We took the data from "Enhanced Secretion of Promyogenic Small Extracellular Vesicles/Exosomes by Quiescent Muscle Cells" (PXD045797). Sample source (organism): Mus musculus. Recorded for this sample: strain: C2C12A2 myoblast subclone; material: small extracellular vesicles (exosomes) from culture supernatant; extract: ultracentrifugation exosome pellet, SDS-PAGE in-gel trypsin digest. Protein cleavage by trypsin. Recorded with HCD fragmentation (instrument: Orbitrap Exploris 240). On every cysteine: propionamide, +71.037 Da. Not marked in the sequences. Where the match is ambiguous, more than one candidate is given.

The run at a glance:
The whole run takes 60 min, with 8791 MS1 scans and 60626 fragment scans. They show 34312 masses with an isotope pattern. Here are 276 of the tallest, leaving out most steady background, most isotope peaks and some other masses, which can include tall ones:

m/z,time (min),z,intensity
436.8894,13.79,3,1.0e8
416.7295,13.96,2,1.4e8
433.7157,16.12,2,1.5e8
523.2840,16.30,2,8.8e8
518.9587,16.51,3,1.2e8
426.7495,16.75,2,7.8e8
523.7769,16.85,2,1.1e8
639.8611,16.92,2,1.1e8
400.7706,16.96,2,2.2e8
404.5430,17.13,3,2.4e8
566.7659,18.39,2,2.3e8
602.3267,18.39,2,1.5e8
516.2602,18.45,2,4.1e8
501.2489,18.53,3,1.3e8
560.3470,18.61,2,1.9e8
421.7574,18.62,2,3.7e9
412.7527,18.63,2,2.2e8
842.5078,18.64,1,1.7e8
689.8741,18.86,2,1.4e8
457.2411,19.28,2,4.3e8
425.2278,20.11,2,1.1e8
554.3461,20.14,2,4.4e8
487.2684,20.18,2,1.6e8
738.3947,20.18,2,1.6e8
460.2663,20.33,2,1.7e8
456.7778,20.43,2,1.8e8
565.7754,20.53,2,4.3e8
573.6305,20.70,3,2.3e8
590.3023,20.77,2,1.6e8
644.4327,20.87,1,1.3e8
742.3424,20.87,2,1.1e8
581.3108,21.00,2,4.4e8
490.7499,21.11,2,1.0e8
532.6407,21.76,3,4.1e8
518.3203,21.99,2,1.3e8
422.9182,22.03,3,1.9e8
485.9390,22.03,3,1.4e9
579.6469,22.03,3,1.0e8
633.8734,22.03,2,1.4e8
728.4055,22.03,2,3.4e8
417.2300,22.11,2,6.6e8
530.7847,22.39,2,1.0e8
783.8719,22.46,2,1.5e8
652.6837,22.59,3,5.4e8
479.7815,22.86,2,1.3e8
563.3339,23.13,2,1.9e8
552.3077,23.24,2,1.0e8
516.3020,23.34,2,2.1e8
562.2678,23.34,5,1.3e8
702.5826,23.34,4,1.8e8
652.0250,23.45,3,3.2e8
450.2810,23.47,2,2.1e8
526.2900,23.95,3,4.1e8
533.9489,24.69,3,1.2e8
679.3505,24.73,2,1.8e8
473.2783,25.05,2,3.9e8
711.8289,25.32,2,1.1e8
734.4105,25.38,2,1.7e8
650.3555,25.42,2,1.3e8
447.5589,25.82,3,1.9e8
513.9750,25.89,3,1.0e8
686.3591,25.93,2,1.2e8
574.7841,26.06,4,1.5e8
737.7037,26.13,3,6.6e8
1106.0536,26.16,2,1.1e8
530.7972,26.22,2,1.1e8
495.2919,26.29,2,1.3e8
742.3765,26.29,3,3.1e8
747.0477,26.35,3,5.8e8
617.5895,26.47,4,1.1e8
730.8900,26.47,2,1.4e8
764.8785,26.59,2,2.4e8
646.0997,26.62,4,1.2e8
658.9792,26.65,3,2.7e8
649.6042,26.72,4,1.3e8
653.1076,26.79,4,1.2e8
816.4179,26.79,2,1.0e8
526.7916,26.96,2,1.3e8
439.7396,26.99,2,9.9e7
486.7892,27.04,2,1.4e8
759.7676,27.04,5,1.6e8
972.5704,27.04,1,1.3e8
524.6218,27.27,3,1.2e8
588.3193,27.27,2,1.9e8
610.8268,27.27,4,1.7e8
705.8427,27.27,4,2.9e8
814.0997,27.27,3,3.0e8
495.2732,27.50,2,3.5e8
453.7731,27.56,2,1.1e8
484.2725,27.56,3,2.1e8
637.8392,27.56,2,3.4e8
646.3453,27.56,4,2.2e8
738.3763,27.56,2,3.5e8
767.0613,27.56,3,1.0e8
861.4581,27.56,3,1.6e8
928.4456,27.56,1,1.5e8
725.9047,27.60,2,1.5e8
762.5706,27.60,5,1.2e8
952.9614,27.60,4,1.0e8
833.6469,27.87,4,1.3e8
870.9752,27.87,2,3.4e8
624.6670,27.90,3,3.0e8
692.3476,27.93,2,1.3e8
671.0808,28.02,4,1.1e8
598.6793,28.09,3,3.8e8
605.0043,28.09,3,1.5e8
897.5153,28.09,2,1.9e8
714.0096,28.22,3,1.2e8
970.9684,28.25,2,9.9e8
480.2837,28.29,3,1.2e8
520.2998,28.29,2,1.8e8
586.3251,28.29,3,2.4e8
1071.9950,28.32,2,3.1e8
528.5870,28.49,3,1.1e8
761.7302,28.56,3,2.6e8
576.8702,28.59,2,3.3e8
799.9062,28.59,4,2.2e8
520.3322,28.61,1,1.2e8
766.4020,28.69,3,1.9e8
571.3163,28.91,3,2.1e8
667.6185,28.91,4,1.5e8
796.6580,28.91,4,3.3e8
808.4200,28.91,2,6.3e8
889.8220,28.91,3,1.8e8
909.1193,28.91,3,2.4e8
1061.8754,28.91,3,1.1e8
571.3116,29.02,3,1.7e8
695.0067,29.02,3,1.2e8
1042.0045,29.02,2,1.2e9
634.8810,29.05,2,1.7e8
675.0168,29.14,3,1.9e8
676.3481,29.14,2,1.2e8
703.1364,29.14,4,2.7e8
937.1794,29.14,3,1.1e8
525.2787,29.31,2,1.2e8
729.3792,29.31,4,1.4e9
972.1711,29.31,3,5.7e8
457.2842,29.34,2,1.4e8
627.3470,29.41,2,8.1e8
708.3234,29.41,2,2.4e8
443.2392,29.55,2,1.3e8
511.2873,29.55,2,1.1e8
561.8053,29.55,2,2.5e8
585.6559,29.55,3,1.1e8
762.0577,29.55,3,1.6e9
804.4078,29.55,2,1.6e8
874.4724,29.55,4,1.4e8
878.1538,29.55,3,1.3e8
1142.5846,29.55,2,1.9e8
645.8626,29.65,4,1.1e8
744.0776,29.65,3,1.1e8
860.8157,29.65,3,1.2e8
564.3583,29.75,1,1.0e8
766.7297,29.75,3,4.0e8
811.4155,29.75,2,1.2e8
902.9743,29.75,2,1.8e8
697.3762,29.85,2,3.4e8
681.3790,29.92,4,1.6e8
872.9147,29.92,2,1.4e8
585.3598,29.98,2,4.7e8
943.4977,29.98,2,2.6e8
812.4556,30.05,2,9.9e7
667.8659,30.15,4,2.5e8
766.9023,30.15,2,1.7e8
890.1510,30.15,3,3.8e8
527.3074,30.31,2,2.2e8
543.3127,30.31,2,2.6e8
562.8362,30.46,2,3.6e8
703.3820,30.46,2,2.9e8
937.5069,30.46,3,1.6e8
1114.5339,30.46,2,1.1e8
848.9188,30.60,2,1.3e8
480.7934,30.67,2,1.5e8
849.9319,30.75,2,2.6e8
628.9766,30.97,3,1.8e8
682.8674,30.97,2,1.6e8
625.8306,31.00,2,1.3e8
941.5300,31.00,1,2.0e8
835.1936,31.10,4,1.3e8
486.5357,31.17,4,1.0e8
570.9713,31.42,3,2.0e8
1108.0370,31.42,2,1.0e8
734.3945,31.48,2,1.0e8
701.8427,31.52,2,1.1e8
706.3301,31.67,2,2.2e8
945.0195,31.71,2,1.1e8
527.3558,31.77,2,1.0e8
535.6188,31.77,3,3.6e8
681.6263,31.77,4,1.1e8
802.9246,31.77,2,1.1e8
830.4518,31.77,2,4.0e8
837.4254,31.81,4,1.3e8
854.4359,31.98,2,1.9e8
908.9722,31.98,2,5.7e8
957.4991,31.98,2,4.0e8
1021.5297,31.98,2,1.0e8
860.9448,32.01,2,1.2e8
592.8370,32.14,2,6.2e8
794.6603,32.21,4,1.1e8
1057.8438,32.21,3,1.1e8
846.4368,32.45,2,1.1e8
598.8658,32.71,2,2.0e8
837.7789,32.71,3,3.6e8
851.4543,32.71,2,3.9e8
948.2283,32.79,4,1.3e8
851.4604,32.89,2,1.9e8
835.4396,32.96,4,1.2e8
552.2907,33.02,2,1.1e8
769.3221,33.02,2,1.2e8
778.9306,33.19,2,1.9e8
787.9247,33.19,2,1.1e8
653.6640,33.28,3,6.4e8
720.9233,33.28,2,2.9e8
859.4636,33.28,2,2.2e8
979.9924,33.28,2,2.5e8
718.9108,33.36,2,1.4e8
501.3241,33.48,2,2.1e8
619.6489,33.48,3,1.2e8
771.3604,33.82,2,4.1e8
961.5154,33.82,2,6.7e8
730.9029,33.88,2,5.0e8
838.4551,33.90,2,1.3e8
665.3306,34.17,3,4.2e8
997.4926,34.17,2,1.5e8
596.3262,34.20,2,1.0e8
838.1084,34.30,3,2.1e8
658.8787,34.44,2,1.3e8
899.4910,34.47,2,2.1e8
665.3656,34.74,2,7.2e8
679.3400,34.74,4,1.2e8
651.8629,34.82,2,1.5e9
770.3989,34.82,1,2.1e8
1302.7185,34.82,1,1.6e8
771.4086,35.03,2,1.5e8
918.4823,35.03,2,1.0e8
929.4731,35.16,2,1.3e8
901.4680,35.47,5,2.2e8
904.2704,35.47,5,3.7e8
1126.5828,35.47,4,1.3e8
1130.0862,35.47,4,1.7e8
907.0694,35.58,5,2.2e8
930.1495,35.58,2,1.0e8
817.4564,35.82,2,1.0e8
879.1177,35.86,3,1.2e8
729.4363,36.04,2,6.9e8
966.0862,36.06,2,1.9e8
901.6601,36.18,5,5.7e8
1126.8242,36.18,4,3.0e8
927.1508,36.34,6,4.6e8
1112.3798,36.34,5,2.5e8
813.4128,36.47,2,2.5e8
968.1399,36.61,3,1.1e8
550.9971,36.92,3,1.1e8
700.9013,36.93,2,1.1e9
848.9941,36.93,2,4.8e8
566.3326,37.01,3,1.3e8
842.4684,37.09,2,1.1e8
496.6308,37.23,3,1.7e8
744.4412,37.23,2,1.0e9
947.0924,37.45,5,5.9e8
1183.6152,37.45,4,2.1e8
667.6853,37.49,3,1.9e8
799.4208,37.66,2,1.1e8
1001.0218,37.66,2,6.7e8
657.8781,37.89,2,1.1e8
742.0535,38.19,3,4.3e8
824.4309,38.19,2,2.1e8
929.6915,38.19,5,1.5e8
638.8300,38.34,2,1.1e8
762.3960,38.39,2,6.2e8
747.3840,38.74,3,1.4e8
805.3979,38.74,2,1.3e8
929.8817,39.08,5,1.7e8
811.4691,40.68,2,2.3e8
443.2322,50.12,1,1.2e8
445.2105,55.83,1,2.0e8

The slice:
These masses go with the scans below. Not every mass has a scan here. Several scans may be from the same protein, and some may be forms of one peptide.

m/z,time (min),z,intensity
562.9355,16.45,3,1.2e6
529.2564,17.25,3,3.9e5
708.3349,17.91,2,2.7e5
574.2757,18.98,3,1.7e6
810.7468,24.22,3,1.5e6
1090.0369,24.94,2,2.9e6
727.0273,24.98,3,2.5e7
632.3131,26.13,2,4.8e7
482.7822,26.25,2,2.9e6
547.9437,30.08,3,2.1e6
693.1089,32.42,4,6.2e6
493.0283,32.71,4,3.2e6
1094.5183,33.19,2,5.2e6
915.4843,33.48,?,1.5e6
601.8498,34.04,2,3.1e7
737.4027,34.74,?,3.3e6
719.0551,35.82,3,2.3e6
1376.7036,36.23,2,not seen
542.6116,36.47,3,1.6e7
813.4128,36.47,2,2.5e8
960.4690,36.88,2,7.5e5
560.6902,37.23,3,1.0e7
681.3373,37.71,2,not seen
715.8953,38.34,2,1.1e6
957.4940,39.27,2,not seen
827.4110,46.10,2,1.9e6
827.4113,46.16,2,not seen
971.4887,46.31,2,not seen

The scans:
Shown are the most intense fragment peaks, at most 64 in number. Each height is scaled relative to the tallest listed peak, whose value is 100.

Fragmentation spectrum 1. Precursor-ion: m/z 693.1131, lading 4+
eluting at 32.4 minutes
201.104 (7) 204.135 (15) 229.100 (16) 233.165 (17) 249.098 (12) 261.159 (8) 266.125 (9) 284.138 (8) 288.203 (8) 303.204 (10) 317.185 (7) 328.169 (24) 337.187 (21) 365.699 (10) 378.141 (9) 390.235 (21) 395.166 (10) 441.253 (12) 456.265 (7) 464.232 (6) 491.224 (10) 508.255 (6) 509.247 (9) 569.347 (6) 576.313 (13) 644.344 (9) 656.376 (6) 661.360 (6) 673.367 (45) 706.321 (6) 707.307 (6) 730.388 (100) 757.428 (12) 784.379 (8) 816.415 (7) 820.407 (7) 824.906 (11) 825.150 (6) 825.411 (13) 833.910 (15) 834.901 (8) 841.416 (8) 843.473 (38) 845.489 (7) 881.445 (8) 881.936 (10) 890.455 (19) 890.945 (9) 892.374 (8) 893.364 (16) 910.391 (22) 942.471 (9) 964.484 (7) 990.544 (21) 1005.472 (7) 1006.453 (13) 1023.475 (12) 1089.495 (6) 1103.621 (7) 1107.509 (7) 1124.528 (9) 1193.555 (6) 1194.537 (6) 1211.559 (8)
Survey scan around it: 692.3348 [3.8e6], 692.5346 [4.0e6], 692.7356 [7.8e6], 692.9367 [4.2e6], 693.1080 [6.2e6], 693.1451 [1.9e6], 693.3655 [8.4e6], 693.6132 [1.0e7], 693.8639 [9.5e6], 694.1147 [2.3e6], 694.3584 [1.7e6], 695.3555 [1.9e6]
Best hit: QHEITDGEITSKPMVLFLGPWSVGK, probability 0.99
Protein: Sarcalumenin (Srl, Q7TQ48)
Annotated peaks:
ion	m/z
y7	730.388
y6	673.367
y8	843.473
int. PMV	328.169
b8	910.391
y9	990.544
y4	390.235
y6^2	337.187
b16^2	890.455
int. LF-CO	233.165
int. PM	229.100
b8-NH3	893.364
y2	204.135
b15^2	833.910
y5	576.313
b15-H2O^2 13C	825.411
b9-NH3	1006.453
b9	1023.475
b2-NH3	249.098
int. PMVL	441.253
b15-H2O^2	824.906
b4-NH3	491.224
y7^2	365.699
b3	395.166
y3	303.204
b16-NH3^2	881.936
b3-NH3	378.141
b2	266.125
b10	1124.528
int. LF	261.159
b11	1211.559
b14^2	784.379
int. PW	284.138
b16-H2O^2	881.445
b8-H2O	892.374
y10	1103.621
b9-H2O	1005.472
int. KPMV	456.265
b11-NH3	1194.537
b11-H2O	1193.555
b6-H2O	706.321
b4	508.255
b6-NH3	707.307

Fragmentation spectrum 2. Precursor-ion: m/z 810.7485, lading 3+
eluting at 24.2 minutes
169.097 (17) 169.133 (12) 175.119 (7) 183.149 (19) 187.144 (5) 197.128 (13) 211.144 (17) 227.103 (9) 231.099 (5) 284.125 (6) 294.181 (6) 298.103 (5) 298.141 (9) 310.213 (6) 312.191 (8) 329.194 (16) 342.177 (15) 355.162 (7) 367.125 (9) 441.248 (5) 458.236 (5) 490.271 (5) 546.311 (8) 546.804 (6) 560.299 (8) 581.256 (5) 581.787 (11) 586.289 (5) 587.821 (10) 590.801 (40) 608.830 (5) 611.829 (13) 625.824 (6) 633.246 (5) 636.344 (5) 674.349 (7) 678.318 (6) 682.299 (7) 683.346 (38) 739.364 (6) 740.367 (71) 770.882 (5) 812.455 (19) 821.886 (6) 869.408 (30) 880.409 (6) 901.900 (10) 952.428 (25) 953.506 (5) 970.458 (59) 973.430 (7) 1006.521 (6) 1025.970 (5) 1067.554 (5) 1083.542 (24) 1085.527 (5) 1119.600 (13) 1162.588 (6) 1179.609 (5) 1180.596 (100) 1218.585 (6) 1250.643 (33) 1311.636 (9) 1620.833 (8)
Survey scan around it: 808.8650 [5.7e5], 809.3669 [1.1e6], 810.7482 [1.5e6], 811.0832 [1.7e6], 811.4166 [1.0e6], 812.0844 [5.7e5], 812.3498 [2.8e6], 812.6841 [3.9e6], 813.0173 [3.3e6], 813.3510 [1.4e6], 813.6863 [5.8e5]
Best hit: APEGPETKPVLMPLTEGPGAEGPR, probability 0.99
Protein: Transcription intermediary factor 1-beta (Trim28, Q62318)
Annotated peaks:
ion	m/z
y12	1180.596
y8	740.367
y10	970.458
y12^2	590.801
y7	683.346
b12	1250.643
y9	869.408
y11	1083.542
int. PL-CO	183.149
int. PL	211.144
b2	169.097
y3	329.194
y7^2	342.177
int. PV	197.128
b11	1119.600
int. PV-CO	169.133
b3	298.141
y13	1311.636
int. PE	227.103
int. PLT	312.191
y16	1620.833
b4	355.162
b13^2	674.349
y1	175.119
b7	682.299
y12-H2O	1162.588
b12^2	625.824
int. PLT-H2O	294.181
b10	1006.521
int. PVL	310.213
int. PEG	284.125
y6	586.289
int. ET	231.099
y4	458.236
b6	581.256

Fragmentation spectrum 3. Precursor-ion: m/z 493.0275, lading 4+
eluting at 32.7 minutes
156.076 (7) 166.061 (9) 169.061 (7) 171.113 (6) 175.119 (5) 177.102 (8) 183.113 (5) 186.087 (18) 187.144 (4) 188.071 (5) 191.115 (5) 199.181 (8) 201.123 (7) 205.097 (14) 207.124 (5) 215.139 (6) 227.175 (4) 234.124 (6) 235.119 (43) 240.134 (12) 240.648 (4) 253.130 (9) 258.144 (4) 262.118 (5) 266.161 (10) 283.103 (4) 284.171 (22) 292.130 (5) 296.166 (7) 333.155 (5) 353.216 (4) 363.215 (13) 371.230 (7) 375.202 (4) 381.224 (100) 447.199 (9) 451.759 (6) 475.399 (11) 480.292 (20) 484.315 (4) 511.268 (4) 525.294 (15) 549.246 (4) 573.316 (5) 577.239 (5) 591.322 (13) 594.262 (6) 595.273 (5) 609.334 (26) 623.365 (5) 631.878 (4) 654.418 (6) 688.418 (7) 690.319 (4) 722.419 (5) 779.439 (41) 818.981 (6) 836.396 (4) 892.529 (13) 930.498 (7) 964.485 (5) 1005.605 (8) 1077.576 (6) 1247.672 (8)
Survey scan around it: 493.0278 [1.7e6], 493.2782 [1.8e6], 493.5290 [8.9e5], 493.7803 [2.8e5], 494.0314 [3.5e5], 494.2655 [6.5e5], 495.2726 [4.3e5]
Best hit: FGQNFLEKLIGIEVPHK, probability 0.99
Protein: Sarcalumenin (Srl, Q7TQ48)
Annotated peaks:
ion	m/z
y3	381.224
int. PH	235.119
y7	779.439
y5	609.334
y2	284.171
y4	480.292
int. GQ	186.087
b2	205.097
y5-H2O	591.322
y3-H2O	363.215
y8	892.529
int. EK-H2O	240.134
y2-H2O	266.161
b4	447.199
int. LI-CO	199.181
a2	177.102
y9	1005.605
b11	1247.672
int. LEK	371.230
y5-H2O^2	296.166
y12^2	688.418
b9	1077.576
int. NF-CO	234.124
int. IG	171.113
y14^2	818.981
b5	594.262
y3^2	191.115
int. PH-CO	207.124
b5-NH3	577.239
y6	722.419
b3	333.155
int. NF	262.118
y11-NH3^2	623.365
b8	964.485
int. LI	227.175
int. LEK-H2O	353.216
int. NFL	375.202
int. EK	258.144
int. LEKL	484.315
b7	836.396
y4^2	240.648
y11^2	631.878
b6-NH3	690.319

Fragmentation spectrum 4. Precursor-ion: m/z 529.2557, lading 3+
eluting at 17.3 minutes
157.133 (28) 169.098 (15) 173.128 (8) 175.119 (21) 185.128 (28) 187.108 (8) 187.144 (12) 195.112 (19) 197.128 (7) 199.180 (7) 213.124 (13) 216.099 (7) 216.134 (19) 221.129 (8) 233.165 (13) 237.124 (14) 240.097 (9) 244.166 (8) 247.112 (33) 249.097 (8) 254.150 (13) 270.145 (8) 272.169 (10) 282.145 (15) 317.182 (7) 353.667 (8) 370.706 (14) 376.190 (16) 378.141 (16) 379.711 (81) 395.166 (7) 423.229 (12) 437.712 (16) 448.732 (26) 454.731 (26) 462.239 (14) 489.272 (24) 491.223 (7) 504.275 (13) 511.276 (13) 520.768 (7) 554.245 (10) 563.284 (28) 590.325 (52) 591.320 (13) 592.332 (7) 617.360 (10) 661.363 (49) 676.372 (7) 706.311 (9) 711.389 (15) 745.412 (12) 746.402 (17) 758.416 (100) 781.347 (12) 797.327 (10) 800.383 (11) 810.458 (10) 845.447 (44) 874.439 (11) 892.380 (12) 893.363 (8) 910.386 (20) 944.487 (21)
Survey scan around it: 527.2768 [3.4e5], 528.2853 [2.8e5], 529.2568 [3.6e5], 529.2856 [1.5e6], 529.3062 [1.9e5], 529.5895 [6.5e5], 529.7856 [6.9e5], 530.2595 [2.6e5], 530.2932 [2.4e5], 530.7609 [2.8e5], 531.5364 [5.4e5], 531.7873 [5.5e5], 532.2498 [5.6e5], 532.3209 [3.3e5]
Best hit: QHEITDGEITSKPM, probability 0.90
Protein: Sarcalumenin (Srl, Q7TQ48)
Annotated peaks:
ion	m/z
y2	247.112
y5	563.284
b8	910.386
b3-NH3	378.141
y5^2	282.145
y4	462.239
b7	781.347
b8-H2O	892.380
b10-NH3^2	554.245
b6-H2O	706.311
b8-NH3	893.363
b6-H2O^2	353.667
b2-NH3	249.097
y6	676.372
b3	395.166
b4-NH3	491.223

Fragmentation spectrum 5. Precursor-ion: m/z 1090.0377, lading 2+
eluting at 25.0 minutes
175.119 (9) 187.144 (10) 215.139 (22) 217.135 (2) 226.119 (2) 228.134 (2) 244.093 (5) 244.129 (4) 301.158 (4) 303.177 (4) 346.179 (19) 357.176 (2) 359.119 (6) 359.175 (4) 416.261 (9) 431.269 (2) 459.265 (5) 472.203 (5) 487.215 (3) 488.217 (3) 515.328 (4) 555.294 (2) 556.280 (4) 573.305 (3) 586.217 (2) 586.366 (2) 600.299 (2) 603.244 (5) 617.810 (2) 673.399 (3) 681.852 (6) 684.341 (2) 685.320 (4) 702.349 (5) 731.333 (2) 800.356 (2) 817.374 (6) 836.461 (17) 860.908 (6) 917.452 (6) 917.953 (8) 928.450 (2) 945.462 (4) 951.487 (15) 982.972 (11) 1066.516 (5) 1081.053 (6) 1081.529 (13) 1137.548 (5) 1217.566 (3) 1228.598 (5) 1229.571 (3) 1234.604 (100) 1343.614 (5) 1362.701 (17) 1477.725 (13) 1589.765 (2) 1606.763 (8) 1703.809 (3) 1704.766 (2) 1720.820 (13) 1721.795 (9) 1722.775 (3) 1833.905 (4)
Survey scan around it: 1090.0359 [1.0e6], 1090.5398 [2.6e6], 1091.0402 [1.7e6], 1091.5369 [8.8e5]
Best hit: TLMLNEDKPADDYSAVLQR, probability 0.99
Protein: Sarcalumenin (Srl, Q7TQ48)
Annotated peaks:
ion	m/z
y11	1234.604
b2	215.139
b3	346.179
y7	836.461
y12	1362.701
y8	951.487
y13	1477.725
parent-NH3^2	1081.529
y15	1720.820
y17^2	982.972
a2	187.144
y1	175.119
y3	416.261
y16^2 13C	917.953
y14	1606.763
y15^2	860.908
b7	817.374
y16^2	917.452
y12^2	681.852
int. NED	359.119
b12	1343.614
y9	1066.516
b6	702.349
int. NE	244.093
b4	459.265
y10	1137.548
int. LNED	472.203
y2	303.177
b8	945.462
y16	1833.905
int. MLN	359.175
y4	515.328
int. DK	244.129
b6-NH3	685.320
b5-NH3	556.280
int. MLNE	488.217
y6	673.399
b5	573.305
int. NEDK	487.215
int. LN	228.134
y5	586.366
int. LNE	357.176
a4	431.269
b6-H2O	684.341
y11^2	617.810
b8-NH3	928.450
b5-H2O	555.294

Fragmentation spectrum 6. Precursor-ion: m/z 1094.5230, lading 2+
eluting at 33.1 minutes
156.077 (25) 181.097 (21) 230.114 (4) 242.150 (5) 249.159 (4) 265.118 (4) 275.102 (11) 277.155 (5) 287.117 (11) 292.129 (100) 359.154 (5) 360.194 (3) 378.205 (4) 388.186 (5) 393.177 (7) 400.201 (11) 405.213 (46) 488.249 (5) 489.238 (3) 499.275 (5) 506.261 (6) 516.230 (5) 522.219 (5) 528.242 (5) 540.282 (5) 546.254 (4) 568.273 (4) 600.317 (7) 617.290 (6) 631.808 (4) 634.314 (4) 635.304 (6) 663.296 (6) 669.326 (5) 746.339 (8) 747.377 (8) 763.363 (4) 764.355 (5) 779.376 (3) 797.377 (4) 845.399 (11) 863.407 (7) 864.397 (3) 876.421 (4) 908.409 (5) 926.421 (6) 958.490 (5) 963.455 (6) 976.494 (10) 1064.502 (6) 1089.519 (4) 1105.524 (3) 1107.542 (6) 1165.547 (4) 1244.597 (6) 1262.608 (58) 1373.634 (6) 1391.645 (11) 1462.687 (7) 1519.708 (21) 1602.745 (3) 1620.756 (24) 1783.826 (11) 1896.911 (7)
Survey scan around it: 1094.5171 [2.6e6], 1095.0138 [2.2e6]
Best hit: YQLYTGAEPTTSEFTVLMH, probability 0.90
Protein: Sarcalumenin (Srl, Q7TQ48)
Annotated peaks:
ion	m/z
b2	292.129
y11	1262.608
b3	405.213
y1	156.077
y15	1620.756
y14	1519.708
y12	1391.645
y16	1783.826
y2	287.117
b2-NH3	275.102
y3	400.201
y6	747.377
y13	1462.687
int. YTGA	393.177
y17	1896.911
y5	600.317
int. PTTSEF	663.296
y9	1064.502
y11-H2O	1244.597
y8	963.455
int. QLYT	506.261
y12-H2O	1373.634
b8	926.421
y4	499.275
int. QL	242.150
a4	540.282
int. TGAE	359.154
b5	669.326
int. PTTSE	516.230
b8-H2O	908.409
b3-NH3	388.186
int. LY	277.155
b4	568.273
y10	1165.547
int. LY-CO	249.159
int. LYT	378.205
b7	797.377
int. YT	265.118
y7	876.421
int. TGA	230.114
y11^2	631.808
int. LYT-H2O	360.194
b7-H2O	779.376
y15-H2O	1602.745

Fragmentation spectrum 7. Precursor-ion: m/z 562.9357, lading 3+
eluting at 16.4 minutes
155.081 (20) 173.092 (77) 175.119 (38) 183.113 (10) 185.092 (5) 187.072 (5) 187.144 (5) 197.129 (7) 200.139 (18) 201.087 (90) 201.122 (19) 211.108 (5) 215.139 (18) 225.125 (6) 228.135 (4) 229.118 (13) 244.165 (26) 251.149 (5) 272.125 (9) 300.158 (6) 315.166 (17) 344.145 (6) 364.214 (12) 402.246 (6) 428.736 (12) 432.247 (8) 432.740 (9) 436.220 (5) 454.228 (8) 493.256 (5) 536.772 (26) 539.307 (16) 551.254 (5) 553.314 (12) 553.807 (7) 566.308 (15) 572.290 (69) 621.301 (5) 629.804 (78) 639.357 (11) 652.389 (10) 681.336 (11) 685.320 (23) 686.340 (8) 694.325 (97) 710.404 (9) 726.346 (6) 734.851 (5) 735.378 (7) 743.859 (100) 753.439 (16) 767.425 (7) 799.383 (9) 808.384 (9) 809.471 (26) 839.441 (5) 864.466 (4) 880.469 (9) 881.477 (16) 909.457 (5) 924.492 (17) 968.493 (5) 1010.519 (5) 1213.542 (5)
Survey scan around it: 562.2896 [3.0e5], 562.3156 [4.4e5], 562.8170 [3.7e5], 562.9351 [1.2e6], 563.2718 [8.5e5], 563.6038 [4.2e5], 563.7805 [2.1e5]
Best hit: AEVEDASEEAPLRDR, probability 0.99
Protein: Sarcalumenin (Srl, Q7TQ48)
Annotated peaks:
ion	m/z
y13^2	743.859
y12^2	694.325
b2	201.087
y11^2	629.804
a2	173.092
y10^2	572.290
y1	175.119
y9^2	536.772
y12-H2O^2	685.320
int. EV-CO	201.122
int. EV	229.118
y7^2	428.736
y6^2	364.214
y5-NH3	639.357
y14^2	808.384
y14-H2O^2	799.383
int. VED	344.145
b3	300.158
int. DA	187.072
y8^2	493.256
y13-H2O^2	734.851
int. EV-H2O	211.108
y7-NH3	839.441

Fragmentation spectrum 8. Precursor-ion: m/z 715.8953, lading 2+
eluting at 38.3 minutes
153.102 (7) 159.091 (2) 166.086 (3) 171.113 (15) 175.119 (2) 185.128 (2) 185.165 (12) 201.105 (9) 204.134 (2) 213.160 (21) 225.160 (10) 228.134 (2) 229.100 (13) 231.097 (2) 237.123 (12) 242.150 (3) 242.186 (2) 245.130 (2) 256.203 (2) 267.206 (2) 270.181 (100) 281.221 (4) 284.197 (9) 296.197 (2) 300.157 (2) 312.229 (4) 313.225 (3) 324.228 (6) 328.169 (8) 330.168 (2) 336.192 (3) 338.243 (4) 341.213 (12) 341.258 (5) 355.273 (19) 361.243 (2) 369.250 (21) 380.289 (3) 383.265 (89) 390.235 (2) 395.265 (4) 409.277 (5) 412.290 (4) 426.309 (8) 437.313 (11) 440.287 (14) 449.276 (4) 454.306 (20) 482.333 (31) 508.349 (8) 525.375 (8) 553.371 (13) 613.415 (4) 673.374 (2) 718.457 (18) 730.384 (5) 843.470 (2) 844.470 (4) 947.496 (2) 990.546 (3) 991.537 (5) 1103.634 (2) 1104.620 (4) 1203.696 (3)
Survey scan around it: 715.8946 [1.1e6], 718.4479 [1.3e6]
Against scan 1, the neutral mass is about 1338.65 Da lighter. Recurring here: scan 1's y2, y4, y6, y7, y8, y9 and y10.
Best hit: PMVLFLGPWSVGK, probability 0.90
Protein: Sarcalumenin (Srl, Q7TQ48)
Annotated peaks:
ion	m/z
b2	229.100
a2	201.105
b3	328.169
y7	730.384
y9	990.546
y8	843.470
y6	673.374
y2	204.134
Imm-W	159.091
y10	1103.634
y4	390.235

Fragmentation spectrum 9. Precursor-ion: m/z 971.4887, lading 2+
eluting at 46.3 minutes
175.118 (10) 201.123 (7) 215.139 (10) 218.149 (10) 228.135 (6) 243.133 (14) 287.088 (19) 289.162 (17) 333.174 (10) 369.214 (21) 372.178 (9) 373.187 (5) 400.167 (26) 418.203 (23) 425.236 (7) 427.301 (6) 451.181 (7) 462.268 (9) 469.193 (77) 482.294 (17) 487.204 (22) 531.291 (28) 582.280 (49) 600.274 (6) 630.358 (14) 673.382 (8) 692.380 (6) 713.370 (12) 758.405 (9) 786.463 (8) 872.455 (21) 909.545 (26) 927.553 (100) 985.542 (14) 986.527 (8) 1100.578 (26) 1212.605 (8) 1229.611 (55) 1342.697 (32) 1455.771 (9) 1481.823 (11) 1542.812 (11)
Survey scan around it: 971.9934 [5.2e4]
Best hit: [+27.9949]-EEISLLEDLNQVIENR, probability 0.90
Protein: Sarcalumenin (Srl, Q7TQ48)
Annotated peaks:
ion	m/z
b4-H2O	469.193
y10	1229.611
b5-H2O	582.280
y11	1342.697
y4	531.291
b3	400.167
y9	1100.578
y3	418.203
b4	487.204
y7	872.455
b2	287.088
y2	289.162
y5	630.358
y8	985.542
int. EI	243.133
b6	713.370
y13	1542.812
y1	175.118
int. EI-CO	215.139
y12	1455.771
y6	758.405
a3	372.178
int. IS	201.123
int. LN	228.135

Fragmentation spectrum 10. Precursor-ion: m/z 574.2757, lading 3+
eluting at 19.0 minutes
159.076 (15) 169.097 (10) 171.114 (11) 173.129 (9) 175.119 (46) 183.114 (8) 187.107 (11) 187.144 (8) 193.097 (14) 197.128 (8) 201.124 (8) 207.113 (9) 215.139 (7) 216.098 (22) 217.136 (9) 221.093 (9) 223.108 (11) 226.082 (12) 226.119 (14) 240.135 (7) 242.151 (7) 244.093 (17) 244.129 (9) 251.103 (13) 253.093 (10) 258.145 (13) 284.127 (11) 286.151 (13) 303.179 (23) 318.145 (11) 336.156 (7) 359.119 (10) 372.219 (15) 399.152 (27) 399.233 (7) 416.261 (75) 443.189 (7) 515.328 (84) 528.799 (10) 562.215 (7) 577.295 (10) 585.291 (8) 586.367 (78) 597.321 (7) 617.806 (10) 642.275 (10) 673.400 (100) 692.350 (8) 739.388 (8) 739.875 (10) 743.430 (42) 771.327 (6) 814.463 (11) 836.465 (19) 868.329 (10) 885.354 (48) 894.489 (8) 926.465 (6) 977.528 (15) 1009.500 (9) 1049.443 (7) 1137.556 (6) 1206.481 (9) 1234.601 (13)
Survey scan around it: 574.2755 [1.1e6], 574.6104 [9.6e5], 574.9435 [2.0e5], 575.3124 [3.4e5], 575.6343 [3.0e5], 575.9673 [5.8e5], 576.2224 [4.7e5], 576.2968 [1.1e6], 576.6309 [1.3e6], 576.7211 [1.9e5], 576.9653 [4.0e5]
Compared with scan 5, the neutral mass is about 458.26 Da lighter. Recurring here: scan 5's y3, y4, y5, y6, y7, y10, y11 and y11^2. Shifted by that mass: scan 5's b6 to 244.093 (b2 here), b7 to 359.119 (b3 here), b12 to 885.354 (b8 here).
Best hit: NEDKPADDYSAVLQR, probability 0.99
Protein: Sarcalumenin (Srl, Q7TQ48)
Annotated peaks:
ion	m/z
y6	673.400
y4	515.328
y5	586.367
y3	416.261
b8	885.354
y1	175.119
int. PADD	399.152
y2	303.179
a2	216.098
y7	836.465
b2	244.093
int. SA	159.076
int. YS	251.103
int. SAV	258.145
y11	1234.601
y2-NH3	286.151
b2-H2O	226.082
int. YS-CO	223.108
int. AV	171.114
b5-NH3^2	284.127
int. PA	169.097
y11^2	617.806
b3	359.119
b8-NH3	868.329
int. DK	244.129
b11	1206.481
int. LQ	242.151
int. PADDY	562.215
b8^2	443.189
y3-NH3	399.233
int. SAV-H2O	240.135
y10	1137.556

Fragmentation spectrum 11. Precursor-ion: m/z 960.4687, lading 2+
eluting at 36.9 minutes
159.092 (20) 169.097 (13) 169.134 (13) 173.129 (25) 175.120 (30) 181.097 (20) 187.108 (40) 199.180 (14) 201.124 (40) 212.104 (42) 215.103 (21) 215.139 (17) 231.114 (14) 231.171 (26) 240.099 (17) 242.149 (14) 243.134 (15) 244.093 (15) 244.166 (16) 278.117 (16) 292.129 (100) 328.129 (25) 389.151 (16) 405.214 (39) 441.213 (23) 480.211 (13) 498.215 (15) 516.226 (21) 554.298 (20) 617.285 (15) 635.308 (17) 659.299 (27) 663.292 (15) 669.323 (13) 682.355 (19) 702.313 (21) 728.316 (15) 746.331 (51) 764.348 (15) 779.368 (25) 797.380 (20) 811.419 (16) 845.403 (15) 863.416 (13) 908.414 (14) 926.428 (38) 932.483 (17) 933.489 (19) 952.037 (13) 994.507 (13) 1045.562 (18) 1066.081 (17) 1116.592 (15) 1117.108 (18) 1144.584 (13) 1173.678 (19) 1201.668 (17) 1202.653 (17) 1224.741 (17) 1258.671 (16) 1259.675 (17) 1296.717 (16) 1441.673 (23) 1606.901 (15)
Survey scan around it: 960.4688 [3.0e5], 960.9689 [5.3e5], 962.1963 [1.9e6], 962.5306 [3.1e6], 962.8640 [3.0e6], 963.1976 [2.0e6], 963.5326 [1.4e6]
Compared with scan 6, this peptide measures about 268.11 Da lighter. Recurring here: scan 6's b2, b3, b5, b7 and b8. Shifted by that mass: that scan's y4 to 231.171 (y2 here), y11 to 994.507 (y9 here).
Best hit: YQLYTGAEPTTSEFTVL, probability 0.90
Protein: Sarcalumenin (Srl, Q7TQ48)
Annotated peaks:
ion	m/z
b2	292.129
b3	405.214
b8	926.428
y2	231.171
b7-H2O	779.368
int. PTTSE	516.226
b7	797.380
b8-H2O	908.414
y9	994.507
b5	669.323

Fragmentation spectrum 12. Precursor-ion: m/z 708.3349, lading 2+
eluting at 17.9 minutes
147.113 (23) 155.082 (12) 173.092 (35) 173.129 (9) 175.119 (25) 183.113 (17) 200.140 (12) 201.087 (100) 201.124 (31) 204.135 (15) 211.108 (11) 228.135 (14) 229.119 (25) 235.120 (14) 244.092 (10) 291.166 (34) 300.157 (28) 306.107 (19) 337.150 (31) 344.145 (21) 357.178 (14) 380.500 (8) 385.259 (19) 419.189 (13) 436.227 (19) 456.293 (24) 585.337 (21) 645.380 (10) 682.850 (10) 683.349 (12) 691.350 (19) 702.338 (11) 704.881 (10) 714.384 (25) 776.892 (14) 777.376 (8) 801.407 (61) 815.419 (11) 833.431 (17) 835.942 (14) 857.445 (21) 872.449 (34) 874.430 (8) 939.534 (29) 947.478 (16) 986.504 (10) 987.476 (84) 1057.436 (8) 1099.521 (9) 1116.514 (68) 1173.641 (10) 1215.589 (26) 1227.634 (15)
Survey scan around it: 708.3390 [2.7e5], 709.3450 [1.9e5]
Relative to scan 7, this peptide measures about 271.13 Da lighter. Recurring here: that scan's b2, b3 and y1.
Best hit: AEVEDASEEAPLR, probability 0.99
Protein: Sarcalumenin (Srl, Q7TQ48)
Annotated peaks:
ion	m/z
b2	201.087
y9	987.476
y10	1116.514
y7	801.407
a2	173.092
y8	872.449
int. EV-CO	201.124
b3	300.157
y11	1215.589
y1	175.119
int. EV	229.119
y6	714.384
y4	456.293
y5	585.337
int. VED	344.145
y3	385.259
int. EV-H2O	211.108

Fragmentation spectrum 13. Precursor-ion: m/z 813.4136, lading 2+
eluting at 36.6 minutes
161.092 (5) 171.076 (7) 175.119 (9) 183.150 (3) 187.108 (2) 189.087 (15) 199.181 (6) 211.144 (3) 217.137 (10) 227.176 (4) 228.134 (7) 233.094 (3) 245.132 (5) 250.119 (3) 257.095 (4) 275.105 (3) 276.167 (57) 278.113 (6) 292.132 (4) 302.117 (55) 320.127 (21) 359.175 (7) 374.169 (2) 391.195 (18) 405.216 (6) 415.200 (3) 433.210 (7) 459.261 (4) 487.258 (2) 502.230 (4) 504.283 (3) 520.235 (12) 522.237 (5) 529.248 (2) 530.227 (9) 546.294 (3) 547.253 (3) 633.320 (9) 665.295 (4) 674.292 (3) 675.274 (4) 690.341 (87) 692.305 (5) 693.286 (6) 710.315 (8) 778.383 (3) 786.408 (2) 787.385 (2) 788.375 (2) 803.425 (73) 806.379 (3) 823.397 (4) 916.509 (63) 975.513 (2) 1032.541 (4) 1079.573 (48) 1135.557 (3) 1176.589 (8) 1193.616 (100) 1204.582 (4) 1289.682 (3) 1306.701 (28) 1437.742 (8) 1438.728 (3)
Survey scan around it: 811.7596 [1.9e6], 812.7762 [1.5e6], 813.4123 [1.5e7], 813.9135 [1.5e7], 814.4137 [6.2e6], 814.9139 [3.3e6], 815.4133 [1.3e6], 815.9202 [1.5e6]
Best hit: STMINYLLGLEDTR, probability 0.99
Protein: Sarcalumenin (Srl, Q7TQ48)
Annotated peaks:
ion	m/z
y10	1193.616
y6	690.341
y7	803.425
y8	916.509
y2	276.167
b3-H2O	302.117
y9	1079.573
y11	1306.701
b3	320.127
y3	391.195
b2	189.087
y4	520.235
int. MI-CO	217.137
y5	633.320
b5-NH3	530.227
y1	175.119
b6	710.315
y10-NH3	1176.589
y12	1437.742
int. MIN	359.175
b4	433.210
b2-H2O	171.076
int. IN	228.134
b6-NH3	693.286
int. LL-CO	199.181
a4	405.216
int. NY	278.113
a2	161.092
int. MI	245.132
int. MINY	522.237
b6-H2O	692.305
a3	292.132
y4-H2O	502.230
b7	823.397
int. LL	227.176
int. INYL	504.283
int. NY-CO	250.119
b5	547.253
b4-H2O	415.200
b7-NH3	806.379
y11-NH3	1289.682
int. TM	233.094
y3-NH3	374.169
b5-H2O	529.248

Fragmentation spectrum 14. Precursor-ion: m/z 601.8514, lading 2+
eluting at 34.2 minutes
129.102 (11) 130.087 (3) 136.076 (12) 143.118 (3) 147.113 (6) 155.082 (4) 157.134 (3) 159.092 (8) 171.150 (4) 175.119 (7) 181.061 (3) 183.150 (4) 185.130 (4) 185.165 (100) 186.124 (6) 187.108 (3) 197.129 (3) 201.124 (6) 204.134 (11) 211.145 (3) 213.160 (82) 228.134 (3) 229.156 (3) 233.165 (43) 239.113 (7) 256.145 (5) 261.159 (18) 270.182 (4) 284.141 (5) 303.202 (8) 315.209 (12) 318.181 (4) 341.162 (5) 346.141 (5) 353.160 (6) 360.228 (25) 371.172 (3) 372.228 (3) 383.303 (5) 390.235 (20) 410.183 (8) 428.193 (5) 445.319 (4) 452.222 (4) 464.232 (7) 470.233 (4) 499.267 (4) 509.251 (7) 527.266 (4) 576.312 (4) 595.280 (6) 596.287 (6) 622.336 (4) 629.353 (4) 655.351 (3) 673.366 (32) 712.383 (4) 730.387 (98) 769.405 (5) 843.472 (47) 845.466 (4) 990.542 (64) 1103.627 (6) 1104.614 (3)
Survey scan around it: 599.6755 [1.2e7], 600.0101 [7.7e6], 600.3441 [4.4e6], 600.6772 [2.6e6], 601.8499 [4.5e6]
Against scan 8, the neutral mass is about 228.09 Da lighter. Recurring here: that scan's y2, y4, y6, y7, y8, y9 and y10.
Best hit: VLFLGPWSVGK, probability 0.99
Protein: Sarcalumenin (Srl, Q7TQ48)
Annotated peaks:
ion	m/z
a2	185.165
y7	730.387
b2	213.160
y9	990.542
y8	843.472
int. LF-CO	233.165
y6	673.366
b3	360.228
y4	390.235
int. LF	261.159
y1-H2O	129.102
y2	204.134
y3	303.202
Imm-W	159.092
y2-H2O	186.124
y1	147.113
y10	1103.627
int. PWS-H2O	353.160
int. GPW	341.162
int. PW-CO	256.145
int. PW	284.141
int. GPWS	428.193
y7-H2O	712.383
y5	576.312
int. FLG	318.181
int. GP	155.082
y1-NH3	130.087
y6-H2O	655.351
y2-NH3	187.108
int. PWS	371.172
y4-H2O	372.228

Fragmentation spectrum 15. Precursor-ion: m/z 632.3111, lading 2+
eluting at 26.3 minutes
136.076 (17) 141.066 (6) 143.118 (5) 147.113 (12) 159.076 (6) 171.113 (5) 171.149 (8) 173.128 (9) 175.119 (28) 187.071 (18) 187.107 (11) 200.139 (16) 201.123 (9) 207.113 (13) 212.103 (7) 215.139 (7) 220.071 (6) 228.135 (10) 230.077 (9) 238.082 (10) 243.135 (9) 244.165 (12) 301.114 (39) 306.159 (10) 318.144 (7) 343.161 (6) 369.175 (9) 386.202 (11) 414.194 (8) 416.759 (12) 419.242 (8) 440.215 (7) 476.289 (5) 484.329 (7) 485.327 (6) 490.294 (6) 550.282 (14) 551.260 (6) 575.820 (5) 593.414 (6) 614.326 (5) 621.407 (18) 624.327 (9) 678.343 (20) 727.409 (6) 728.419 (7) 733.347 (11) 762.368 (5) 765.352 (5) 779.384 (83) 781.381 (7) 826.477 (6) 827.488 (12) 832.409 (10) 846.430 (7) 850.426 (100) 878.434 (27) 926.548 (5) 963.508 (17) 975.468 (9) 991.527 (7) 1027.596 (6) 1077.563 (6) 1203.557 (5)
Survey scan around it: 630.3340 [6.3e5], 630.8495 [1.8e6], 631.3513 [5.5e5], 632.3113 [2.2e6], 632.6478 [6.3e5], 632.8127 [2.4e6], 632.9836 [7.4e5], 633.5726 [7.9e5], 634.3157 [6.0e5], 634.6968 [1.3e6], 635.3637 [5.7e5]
Best hit: ADNLATQMLMR, probability 0.99
Protein: Sarcalumenin (Srl, Q7TQ48)
Annotated peaks:
ion	m/z
y7	850.426
y6	779.384
b3	301.114
y1	175.119
y5	678.343
b2	187.071
y8	963.508
int. NL-CO	200.139
y4	550.282
a4	386.202
y7-H2O	832.409
int. NL	228.135
y2	306.159
int. DN	230.077
b4	414.194
y3	419.242
int. DNL	343.161
a2	159.076
y9	1077.563
y6-NH3	762.368

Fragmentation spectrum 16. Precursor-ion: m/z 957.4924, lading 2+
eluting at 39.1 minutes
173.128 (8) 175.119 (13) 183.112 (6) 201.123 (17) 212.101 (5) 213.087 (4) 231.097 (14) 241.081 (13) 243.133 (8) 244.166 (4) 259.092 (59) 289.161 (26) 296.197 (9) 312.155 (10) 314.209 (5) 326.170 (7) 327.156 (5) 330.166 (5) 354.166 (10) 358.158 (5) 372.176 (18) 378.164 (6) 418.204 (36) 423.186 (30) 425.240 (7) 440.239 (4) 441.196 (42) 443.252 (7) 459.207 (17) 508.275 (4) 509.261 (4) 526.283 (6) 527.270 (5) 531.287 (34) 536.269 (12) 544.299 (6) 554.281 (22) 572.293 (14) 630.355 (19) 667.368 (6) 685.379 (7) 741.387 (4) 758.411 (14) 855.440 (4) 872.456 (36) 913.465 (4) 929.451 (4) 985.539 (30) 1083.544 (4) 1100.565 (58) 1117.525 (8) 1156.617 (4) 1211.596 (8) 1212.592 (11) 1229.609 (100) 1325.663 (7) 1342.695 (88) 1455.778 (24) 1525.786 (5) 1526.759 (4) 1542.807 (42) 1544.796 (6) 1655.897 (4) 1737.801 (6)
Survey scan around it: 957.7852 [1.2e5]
Relative to scan 9, the neutral mass is about 27.99 Da lighter. Recurring here: scan 9's y6, y7, y8, y9, y10, y11, y12 and y13. Shifted by that mass: that scan's b2 to 259.092, b3 to 372.176, b4 to 459.207, b6 to 685.379.
Best hit: EEISLLEDLNQVIENR, probability 0.99
Protein: Sarcalumenin (Srl, Q7TQ48)
Annotated peaks:
ion	m/z
y10	1229.609
y11	1342.695
b2	259.092
y9	1100.565
b4-H2O	441.196
y13	1542.807
y3	418.204
y7	872.456
y4	531.287
y8	985.539
y2	289.161
y12	1455.778
b5-H2O	554.281
y5	630.355
b3	372.176
int. IS	201.123
b4	459.207
a2	231.097
y6	758.411
b5	572.293
y1	175.119
b2-H2O	241.081
y10-NH3	1212.592
b3-H2O	354.166
int. EIS-H2O	312.155
int. ISL-H2O	296.197
y10-H2O	1211.596
int. IS-CO	173.128
int. EI	243.133
y11-NH3	1325.663
b6	685.379
int. EISL	443.252
a5	544.299
int. IS-H2O	183.112
b6-H2O	667.368
int. LED	358.158
int. ISL	314.209
int. EIS	330.166
y13-NH3	1525.786
y14	1655.897
b8	929.451
y9-NH3	1083.544
y6-NH3	741.387

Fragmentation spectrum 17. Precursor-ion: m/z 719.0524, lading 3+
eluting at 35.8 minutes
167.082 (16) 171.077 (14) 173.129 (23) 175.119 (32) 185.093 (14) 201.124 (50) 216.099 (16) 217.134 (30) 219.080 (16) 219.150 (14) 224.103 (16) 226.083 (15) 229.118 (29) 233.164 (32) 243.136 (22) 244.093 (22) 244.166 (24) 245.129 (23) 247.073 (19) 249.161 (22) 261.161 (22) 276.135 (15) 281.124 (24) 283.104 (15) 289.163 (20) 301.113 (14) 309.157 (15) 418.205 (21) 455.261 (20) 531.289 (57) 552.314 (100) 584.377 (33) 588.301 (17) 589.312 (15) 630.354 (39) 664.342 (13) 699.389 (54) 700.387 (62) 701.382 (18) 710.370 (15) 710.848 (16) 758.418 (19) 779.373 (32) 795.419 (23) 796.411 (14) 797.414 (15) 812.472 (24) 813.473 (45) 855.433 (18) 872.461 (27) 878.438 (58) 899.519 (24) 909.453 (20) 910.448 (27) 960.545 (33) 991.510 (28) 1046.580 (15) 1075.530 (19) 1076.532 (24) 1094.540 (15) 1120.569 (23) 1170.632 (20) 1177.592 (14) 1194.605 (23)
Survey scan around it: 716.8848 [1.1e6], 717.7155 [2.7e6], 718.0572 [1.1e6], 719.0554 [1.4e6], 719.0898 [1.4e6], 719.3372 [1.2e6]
Compared with scan 16, this peptide measures about 241.17 Da heavier. Shared peaks include that scan's y1, y2, y3, y4, y5, y6 and y7. Moved by the same mass: that scan's b4 to 700.387 (b6 here), b5 to 813.473 (b7 here), b8 to 1170.632 (b10 here).
Best hit: LKEEISLLEDLNQVIENR, probability 0.90
Protein: Sarcalumenin (Srl, Q7TQ48)
Annotated peaks:
ion	m/z
b6	700.387
y4	531.289
b12^2	699.389
b7	813.473
y5	630.354
y1	175.119
y7	872.461
y3	418.205
y2	289.163
int. LNQV	455.261
b10	1170.632
y6	758.418
y7-NH3	855.433

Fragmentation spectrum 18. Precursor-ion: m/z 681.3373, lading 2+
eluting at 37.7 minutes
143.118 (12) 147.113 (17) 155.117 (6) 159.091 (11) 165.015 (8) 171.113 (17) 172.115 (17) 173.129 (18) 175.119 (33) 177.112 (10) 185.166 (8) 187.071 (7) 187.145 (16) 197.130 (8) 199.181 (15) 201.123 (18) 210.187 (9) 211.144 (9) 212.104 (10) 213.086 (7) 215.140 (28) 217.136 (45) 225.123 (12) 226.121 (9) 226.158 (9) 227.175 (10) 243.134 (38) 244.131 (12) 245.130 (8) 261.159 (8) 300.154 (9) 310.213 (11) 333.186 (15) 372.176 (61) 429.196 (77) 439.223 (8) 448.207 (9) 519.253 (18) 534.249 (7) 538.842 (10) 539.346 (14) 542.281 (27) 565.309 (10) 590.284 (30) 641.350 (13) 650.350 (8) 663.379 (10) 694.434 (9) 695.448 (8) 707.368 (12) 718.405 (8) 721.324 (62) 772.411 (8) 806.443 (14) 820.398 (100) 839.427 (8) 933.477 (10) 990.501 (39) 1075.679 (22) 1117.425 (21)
Best hit: [+27.9949]-TIEGIVMAADSAR, probability 0.90
Protein: Sarcalumenin (Srl, Q7TQ48)
Annotated peaks:
ion	m/z
y8	820.398
b4	429.196
y7	721.324
b3	372.176
y10	990.501
b2	243.134
y1	175.119
y6	590.284
a2	215.140
b5	542.281
y5	519.253
int. GI	171.113
y3	333.186
b6	641.350
b2-H2O	225.123
int. GI-CO	143.118
y9	933.477
int. IEG	300.154
y4	448.207
int. EG	187.071

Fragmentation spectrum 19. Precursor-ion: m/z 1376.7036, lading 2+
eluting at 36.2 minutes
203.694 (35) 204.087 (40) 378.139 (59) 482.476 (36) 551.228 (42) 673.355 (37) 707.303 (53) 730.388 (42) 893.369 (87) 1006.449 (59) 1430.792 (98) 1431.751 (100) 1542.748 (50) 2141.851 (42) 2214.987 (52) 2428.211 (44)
Compared with scan 1, the neutral mass is about 17.03 Da lighter. Shared peaks include scan 1's y6 and y7. Shifted by that mass: that scan's b3 to 378.139, b8 to 893.369, b9 to 1006.449.
Best hit: [-17.0265]-QHEITDGEITSKPMVLFLGPWSVGK, probability 0.90
Protein: Sarcalumenin (Srl, Q7TQ48)
Annotated peaks:
ion	m/z
y13	1430.792
b8	893.369
b3	378.139
b9	1006.449
b6	707.303
y7	730.388
y6	673.355

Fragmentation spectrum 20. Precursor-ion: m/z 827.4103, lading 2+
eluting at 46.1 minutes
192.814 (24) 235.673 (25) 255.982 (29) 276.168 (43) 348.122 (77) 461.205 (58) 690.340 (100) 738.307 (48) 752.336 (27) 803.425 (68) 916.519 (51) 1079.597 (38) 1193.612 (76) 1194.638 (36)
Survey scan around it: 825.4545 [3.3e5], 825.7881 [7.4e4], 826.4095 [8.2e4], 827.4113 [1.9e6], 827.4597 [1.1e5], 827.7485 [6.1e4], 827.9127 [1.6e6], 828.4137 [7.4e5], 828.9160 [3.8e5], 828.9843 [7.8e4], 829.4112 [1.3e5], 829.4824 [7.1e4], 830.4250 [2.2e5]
Best hit: [+27.9949]-STMINYLLGLEDTR, probability 0.40 / something unlisted, probability 0.60
Protein: Sarcalumenin (Srl, Q7TQ48), if the peptide is right
Annotated peaks:
ion	m/z
y6	690.340
b3	348.122
y10	1193.612
y7	803.425
b4	461.205
b6	738.307
y2	276.168

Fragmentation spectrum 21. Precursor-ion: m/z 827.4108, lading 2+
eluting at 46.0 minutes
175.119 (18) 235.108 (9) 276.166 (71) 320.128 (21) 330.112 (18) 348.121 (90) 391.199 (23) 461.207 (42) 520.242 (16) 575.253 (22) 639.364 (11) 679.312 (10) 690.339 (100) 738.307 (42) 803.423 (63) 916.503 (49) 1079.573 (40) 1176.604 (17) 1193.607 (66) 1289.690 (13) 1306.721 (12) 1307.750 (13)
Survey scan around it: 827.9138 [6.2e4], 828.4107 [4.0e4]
Against scan 13, this peptide measures about 27.99 Da heavier. Shared peaks include that scan's y3, y4, y6, y7, y8, y9, y10 and y11. Moved by the same mass: that scan's b3 to 348.121, b4 to 461.207, b5 to 575.253, b6 to 738.307.
Best hit: [+27.9949]-STMINYLLGLEDTR, probability 0.90
Protein: Sarcalumenin (Srl, Q7TQ48)
Annotated peaks:
ion	m/z
y6	690.339
b3	348.121
y2	276.166
y10	1193.607
y7	803.423
y8	916.503
b6	738.307
b4	461.207
y9	1079.573
y3	391.199
b5	575.253
a3	320.128
b3-H2O	330.112
y1	175.119
y10-NH3	1176.604
y4	520.242
y11-NH3	1289.690
y11	1306.721

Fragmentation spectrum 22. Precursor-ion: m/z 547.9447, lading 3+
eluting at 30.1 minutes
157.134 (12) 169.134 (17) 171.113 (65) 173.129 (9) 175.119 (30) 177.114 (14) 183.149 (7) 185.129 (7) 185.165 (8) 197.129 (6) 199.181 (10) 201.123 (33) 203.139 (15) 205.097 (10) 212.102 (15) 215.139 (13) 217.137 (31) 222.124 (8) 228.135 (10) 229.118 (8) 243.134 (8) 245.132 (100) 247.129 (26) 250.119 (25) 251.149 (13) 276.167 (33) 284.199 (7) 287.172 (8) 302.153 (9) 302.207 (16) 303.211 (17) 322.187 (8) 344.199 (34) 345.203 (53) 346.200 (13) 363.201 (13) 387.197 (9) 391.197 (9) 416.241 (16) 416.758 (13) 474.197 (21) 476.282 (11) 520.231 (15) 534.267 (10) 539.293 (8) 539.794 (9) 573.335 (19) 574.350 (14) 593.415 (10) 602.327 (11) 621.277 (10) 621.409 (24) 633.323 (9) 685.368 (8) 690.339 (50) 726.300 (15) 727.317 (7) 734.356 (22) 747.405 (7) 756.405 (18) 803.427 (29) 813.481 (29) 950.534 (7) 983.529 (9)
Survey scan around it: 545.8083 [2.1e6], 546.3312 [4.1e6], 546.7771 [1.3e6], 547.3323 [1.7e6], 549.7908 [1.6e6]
Relative to scan 13, the neutral mass is about 16.00 Da heavier. Shared peaks include that scan's y1, y2, y3, y4, y5, y6 and y7. Moved by the same mass: scan 13's b6 to 726.300.
Best hit: STM[+15.9949]INYLLGLEDTR, probability 0.99
Protein: Sarcalumenin (Srl, Q7TQ48)
Annotated peaks:
ion	m/z
y6	690.339
y2	276.167
y1	175.119
y7	803.427
b6	726.300
y4	520.231
y5	633.323
y3	391.197

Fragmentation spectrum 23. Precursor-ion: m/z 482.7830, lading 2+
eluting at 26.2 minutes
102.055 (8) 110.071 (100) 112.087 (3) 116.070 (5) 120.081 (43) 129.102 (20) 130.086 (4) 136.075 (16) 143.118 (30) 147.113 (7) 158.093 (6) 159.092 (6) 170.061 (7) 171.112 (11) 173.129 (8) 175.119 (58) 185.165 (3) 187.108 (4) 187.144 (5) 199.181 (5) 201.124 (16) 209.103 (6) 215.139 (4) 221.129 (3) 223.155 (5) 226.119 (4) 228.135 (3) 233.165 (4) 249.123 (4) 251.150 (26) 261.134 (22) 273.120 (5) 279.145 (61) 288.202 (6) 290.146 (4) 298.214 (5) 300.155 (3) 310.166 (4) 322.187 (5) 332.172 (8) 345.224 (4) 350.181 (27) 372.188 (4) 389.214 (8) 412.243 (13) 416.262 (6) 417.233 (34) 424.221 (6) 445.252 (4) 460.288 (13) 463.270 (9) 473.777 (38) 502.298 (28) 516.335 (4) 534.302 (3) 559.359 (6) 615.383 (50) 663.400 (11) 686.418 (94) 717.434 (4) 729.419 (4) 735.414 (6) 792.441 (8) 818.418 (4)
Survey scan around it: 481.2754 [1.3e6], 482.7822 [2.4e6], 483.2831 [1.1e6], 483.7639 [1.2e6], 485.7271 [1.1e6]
Best hit: [+27.9949]-IHALLVDR, probability 0.90
Protein: Sarcalumenin (Srl, Q7TQ48)
Annotated peaks:
ion	m/z
Imm-H	110.071
y6	686.418
b2	279.145
y1	175.119
y5	615.383
parent-H2O^2	473.777
y4	502.298
b3	350.181
a2	251.150
b2-H2O	261.134
y7^2	412.243
b4	463.270
b3-H2O	332.172
y3	389.214
int. HA	209.103
y1-NH3	158.093
y2-NH3	273.120
int. ALL	298.214
a3	322.187
y2	290.146
y3-NH3	372.188
b4-H2O	445.252
Imm-R-NH3	112.087

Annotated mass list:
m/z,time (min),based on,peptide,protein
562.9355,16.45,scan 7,AEVEDASEEAPLRDR,Srl
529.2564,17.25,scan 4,QHEITDGEITSKPM,Srl
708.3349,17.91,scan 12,AEVEDASEEAPLR,Srl
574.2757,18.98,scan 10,NEDKPADDYSAVLQR,Srl
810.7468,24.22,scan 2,APEGPETKPVLMPLTEGPGAEGPR,Trim28
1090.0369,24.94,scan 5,TLMLNEDKPADDYSAVLQR,Srl
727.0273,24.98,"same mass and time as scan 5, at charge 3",TLMLNEDKPADDYSAVLQR,Srl
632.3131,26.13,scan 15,ADNLATQMLMR,Srl
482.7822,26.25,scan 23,[+27.9949]-IHALLVDR,Srl
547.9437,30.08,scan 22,STM[+15.9949]INYLLGLEDTR,Srl
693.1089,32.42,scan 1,QHEITDGEITSKPMVLFLGPWSVGK,Srl
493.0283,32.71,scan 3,FGQNFLEKLIGIEVPHK,Srl
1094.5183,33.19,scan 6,YQLYTGAEPTTSEFTVLMH,Srl
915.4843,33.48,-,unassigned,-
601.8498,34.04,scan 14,VLFLGPWSVGK,Srl
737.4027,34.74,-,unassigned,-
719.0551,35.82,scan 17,LKEEISLLEDLNQVIENR,Srl
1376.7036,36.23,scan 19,[-17.0265]-QHEITDGEITSKPMVLFLGPWSVGK,Srl
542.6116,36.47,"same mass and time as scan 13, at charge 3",STMINYLLGLEDTR,Srl
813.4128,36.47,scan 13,STMINYLLGLEDTR,Srl
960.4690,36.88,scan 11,YQLYTGAEPTTSEFTVL,Srl
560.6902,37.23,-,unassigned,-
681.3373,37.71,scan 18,[+27.9949]-TIEGIVMAADSAR,Srl
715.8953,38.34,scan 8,PMVLFLGPWSVGK,Srl
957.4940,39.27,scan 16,EEISLLEDLNQVIENR,Srl
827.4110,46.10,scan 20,[+27.9949]-STMINYLLGLEDTR (only a guess),"Srl, if the peptide is right"
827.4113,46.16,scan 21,[+27.9949]-STMINYLLGLEDTR,Srl
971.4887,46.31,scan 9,[+27.9949]-EEISLLEDLNQVIENR,Srl

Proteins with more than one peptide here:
- Scans 1, 3, 4, 5, 6, 7, 8, 9, 10, 11, 12, 13, 14, 15, 16, 17, 18, 19, 21, 22 and 23: 17 peptides of Sarcalumenin (Srl, Q7TQ48). These scans cover residues 20-34, 40-58, 81-138, 144-156, 164-180, 256-266, 307-324 and 341-348 of its 472 residues. Scan 20 may belong here too.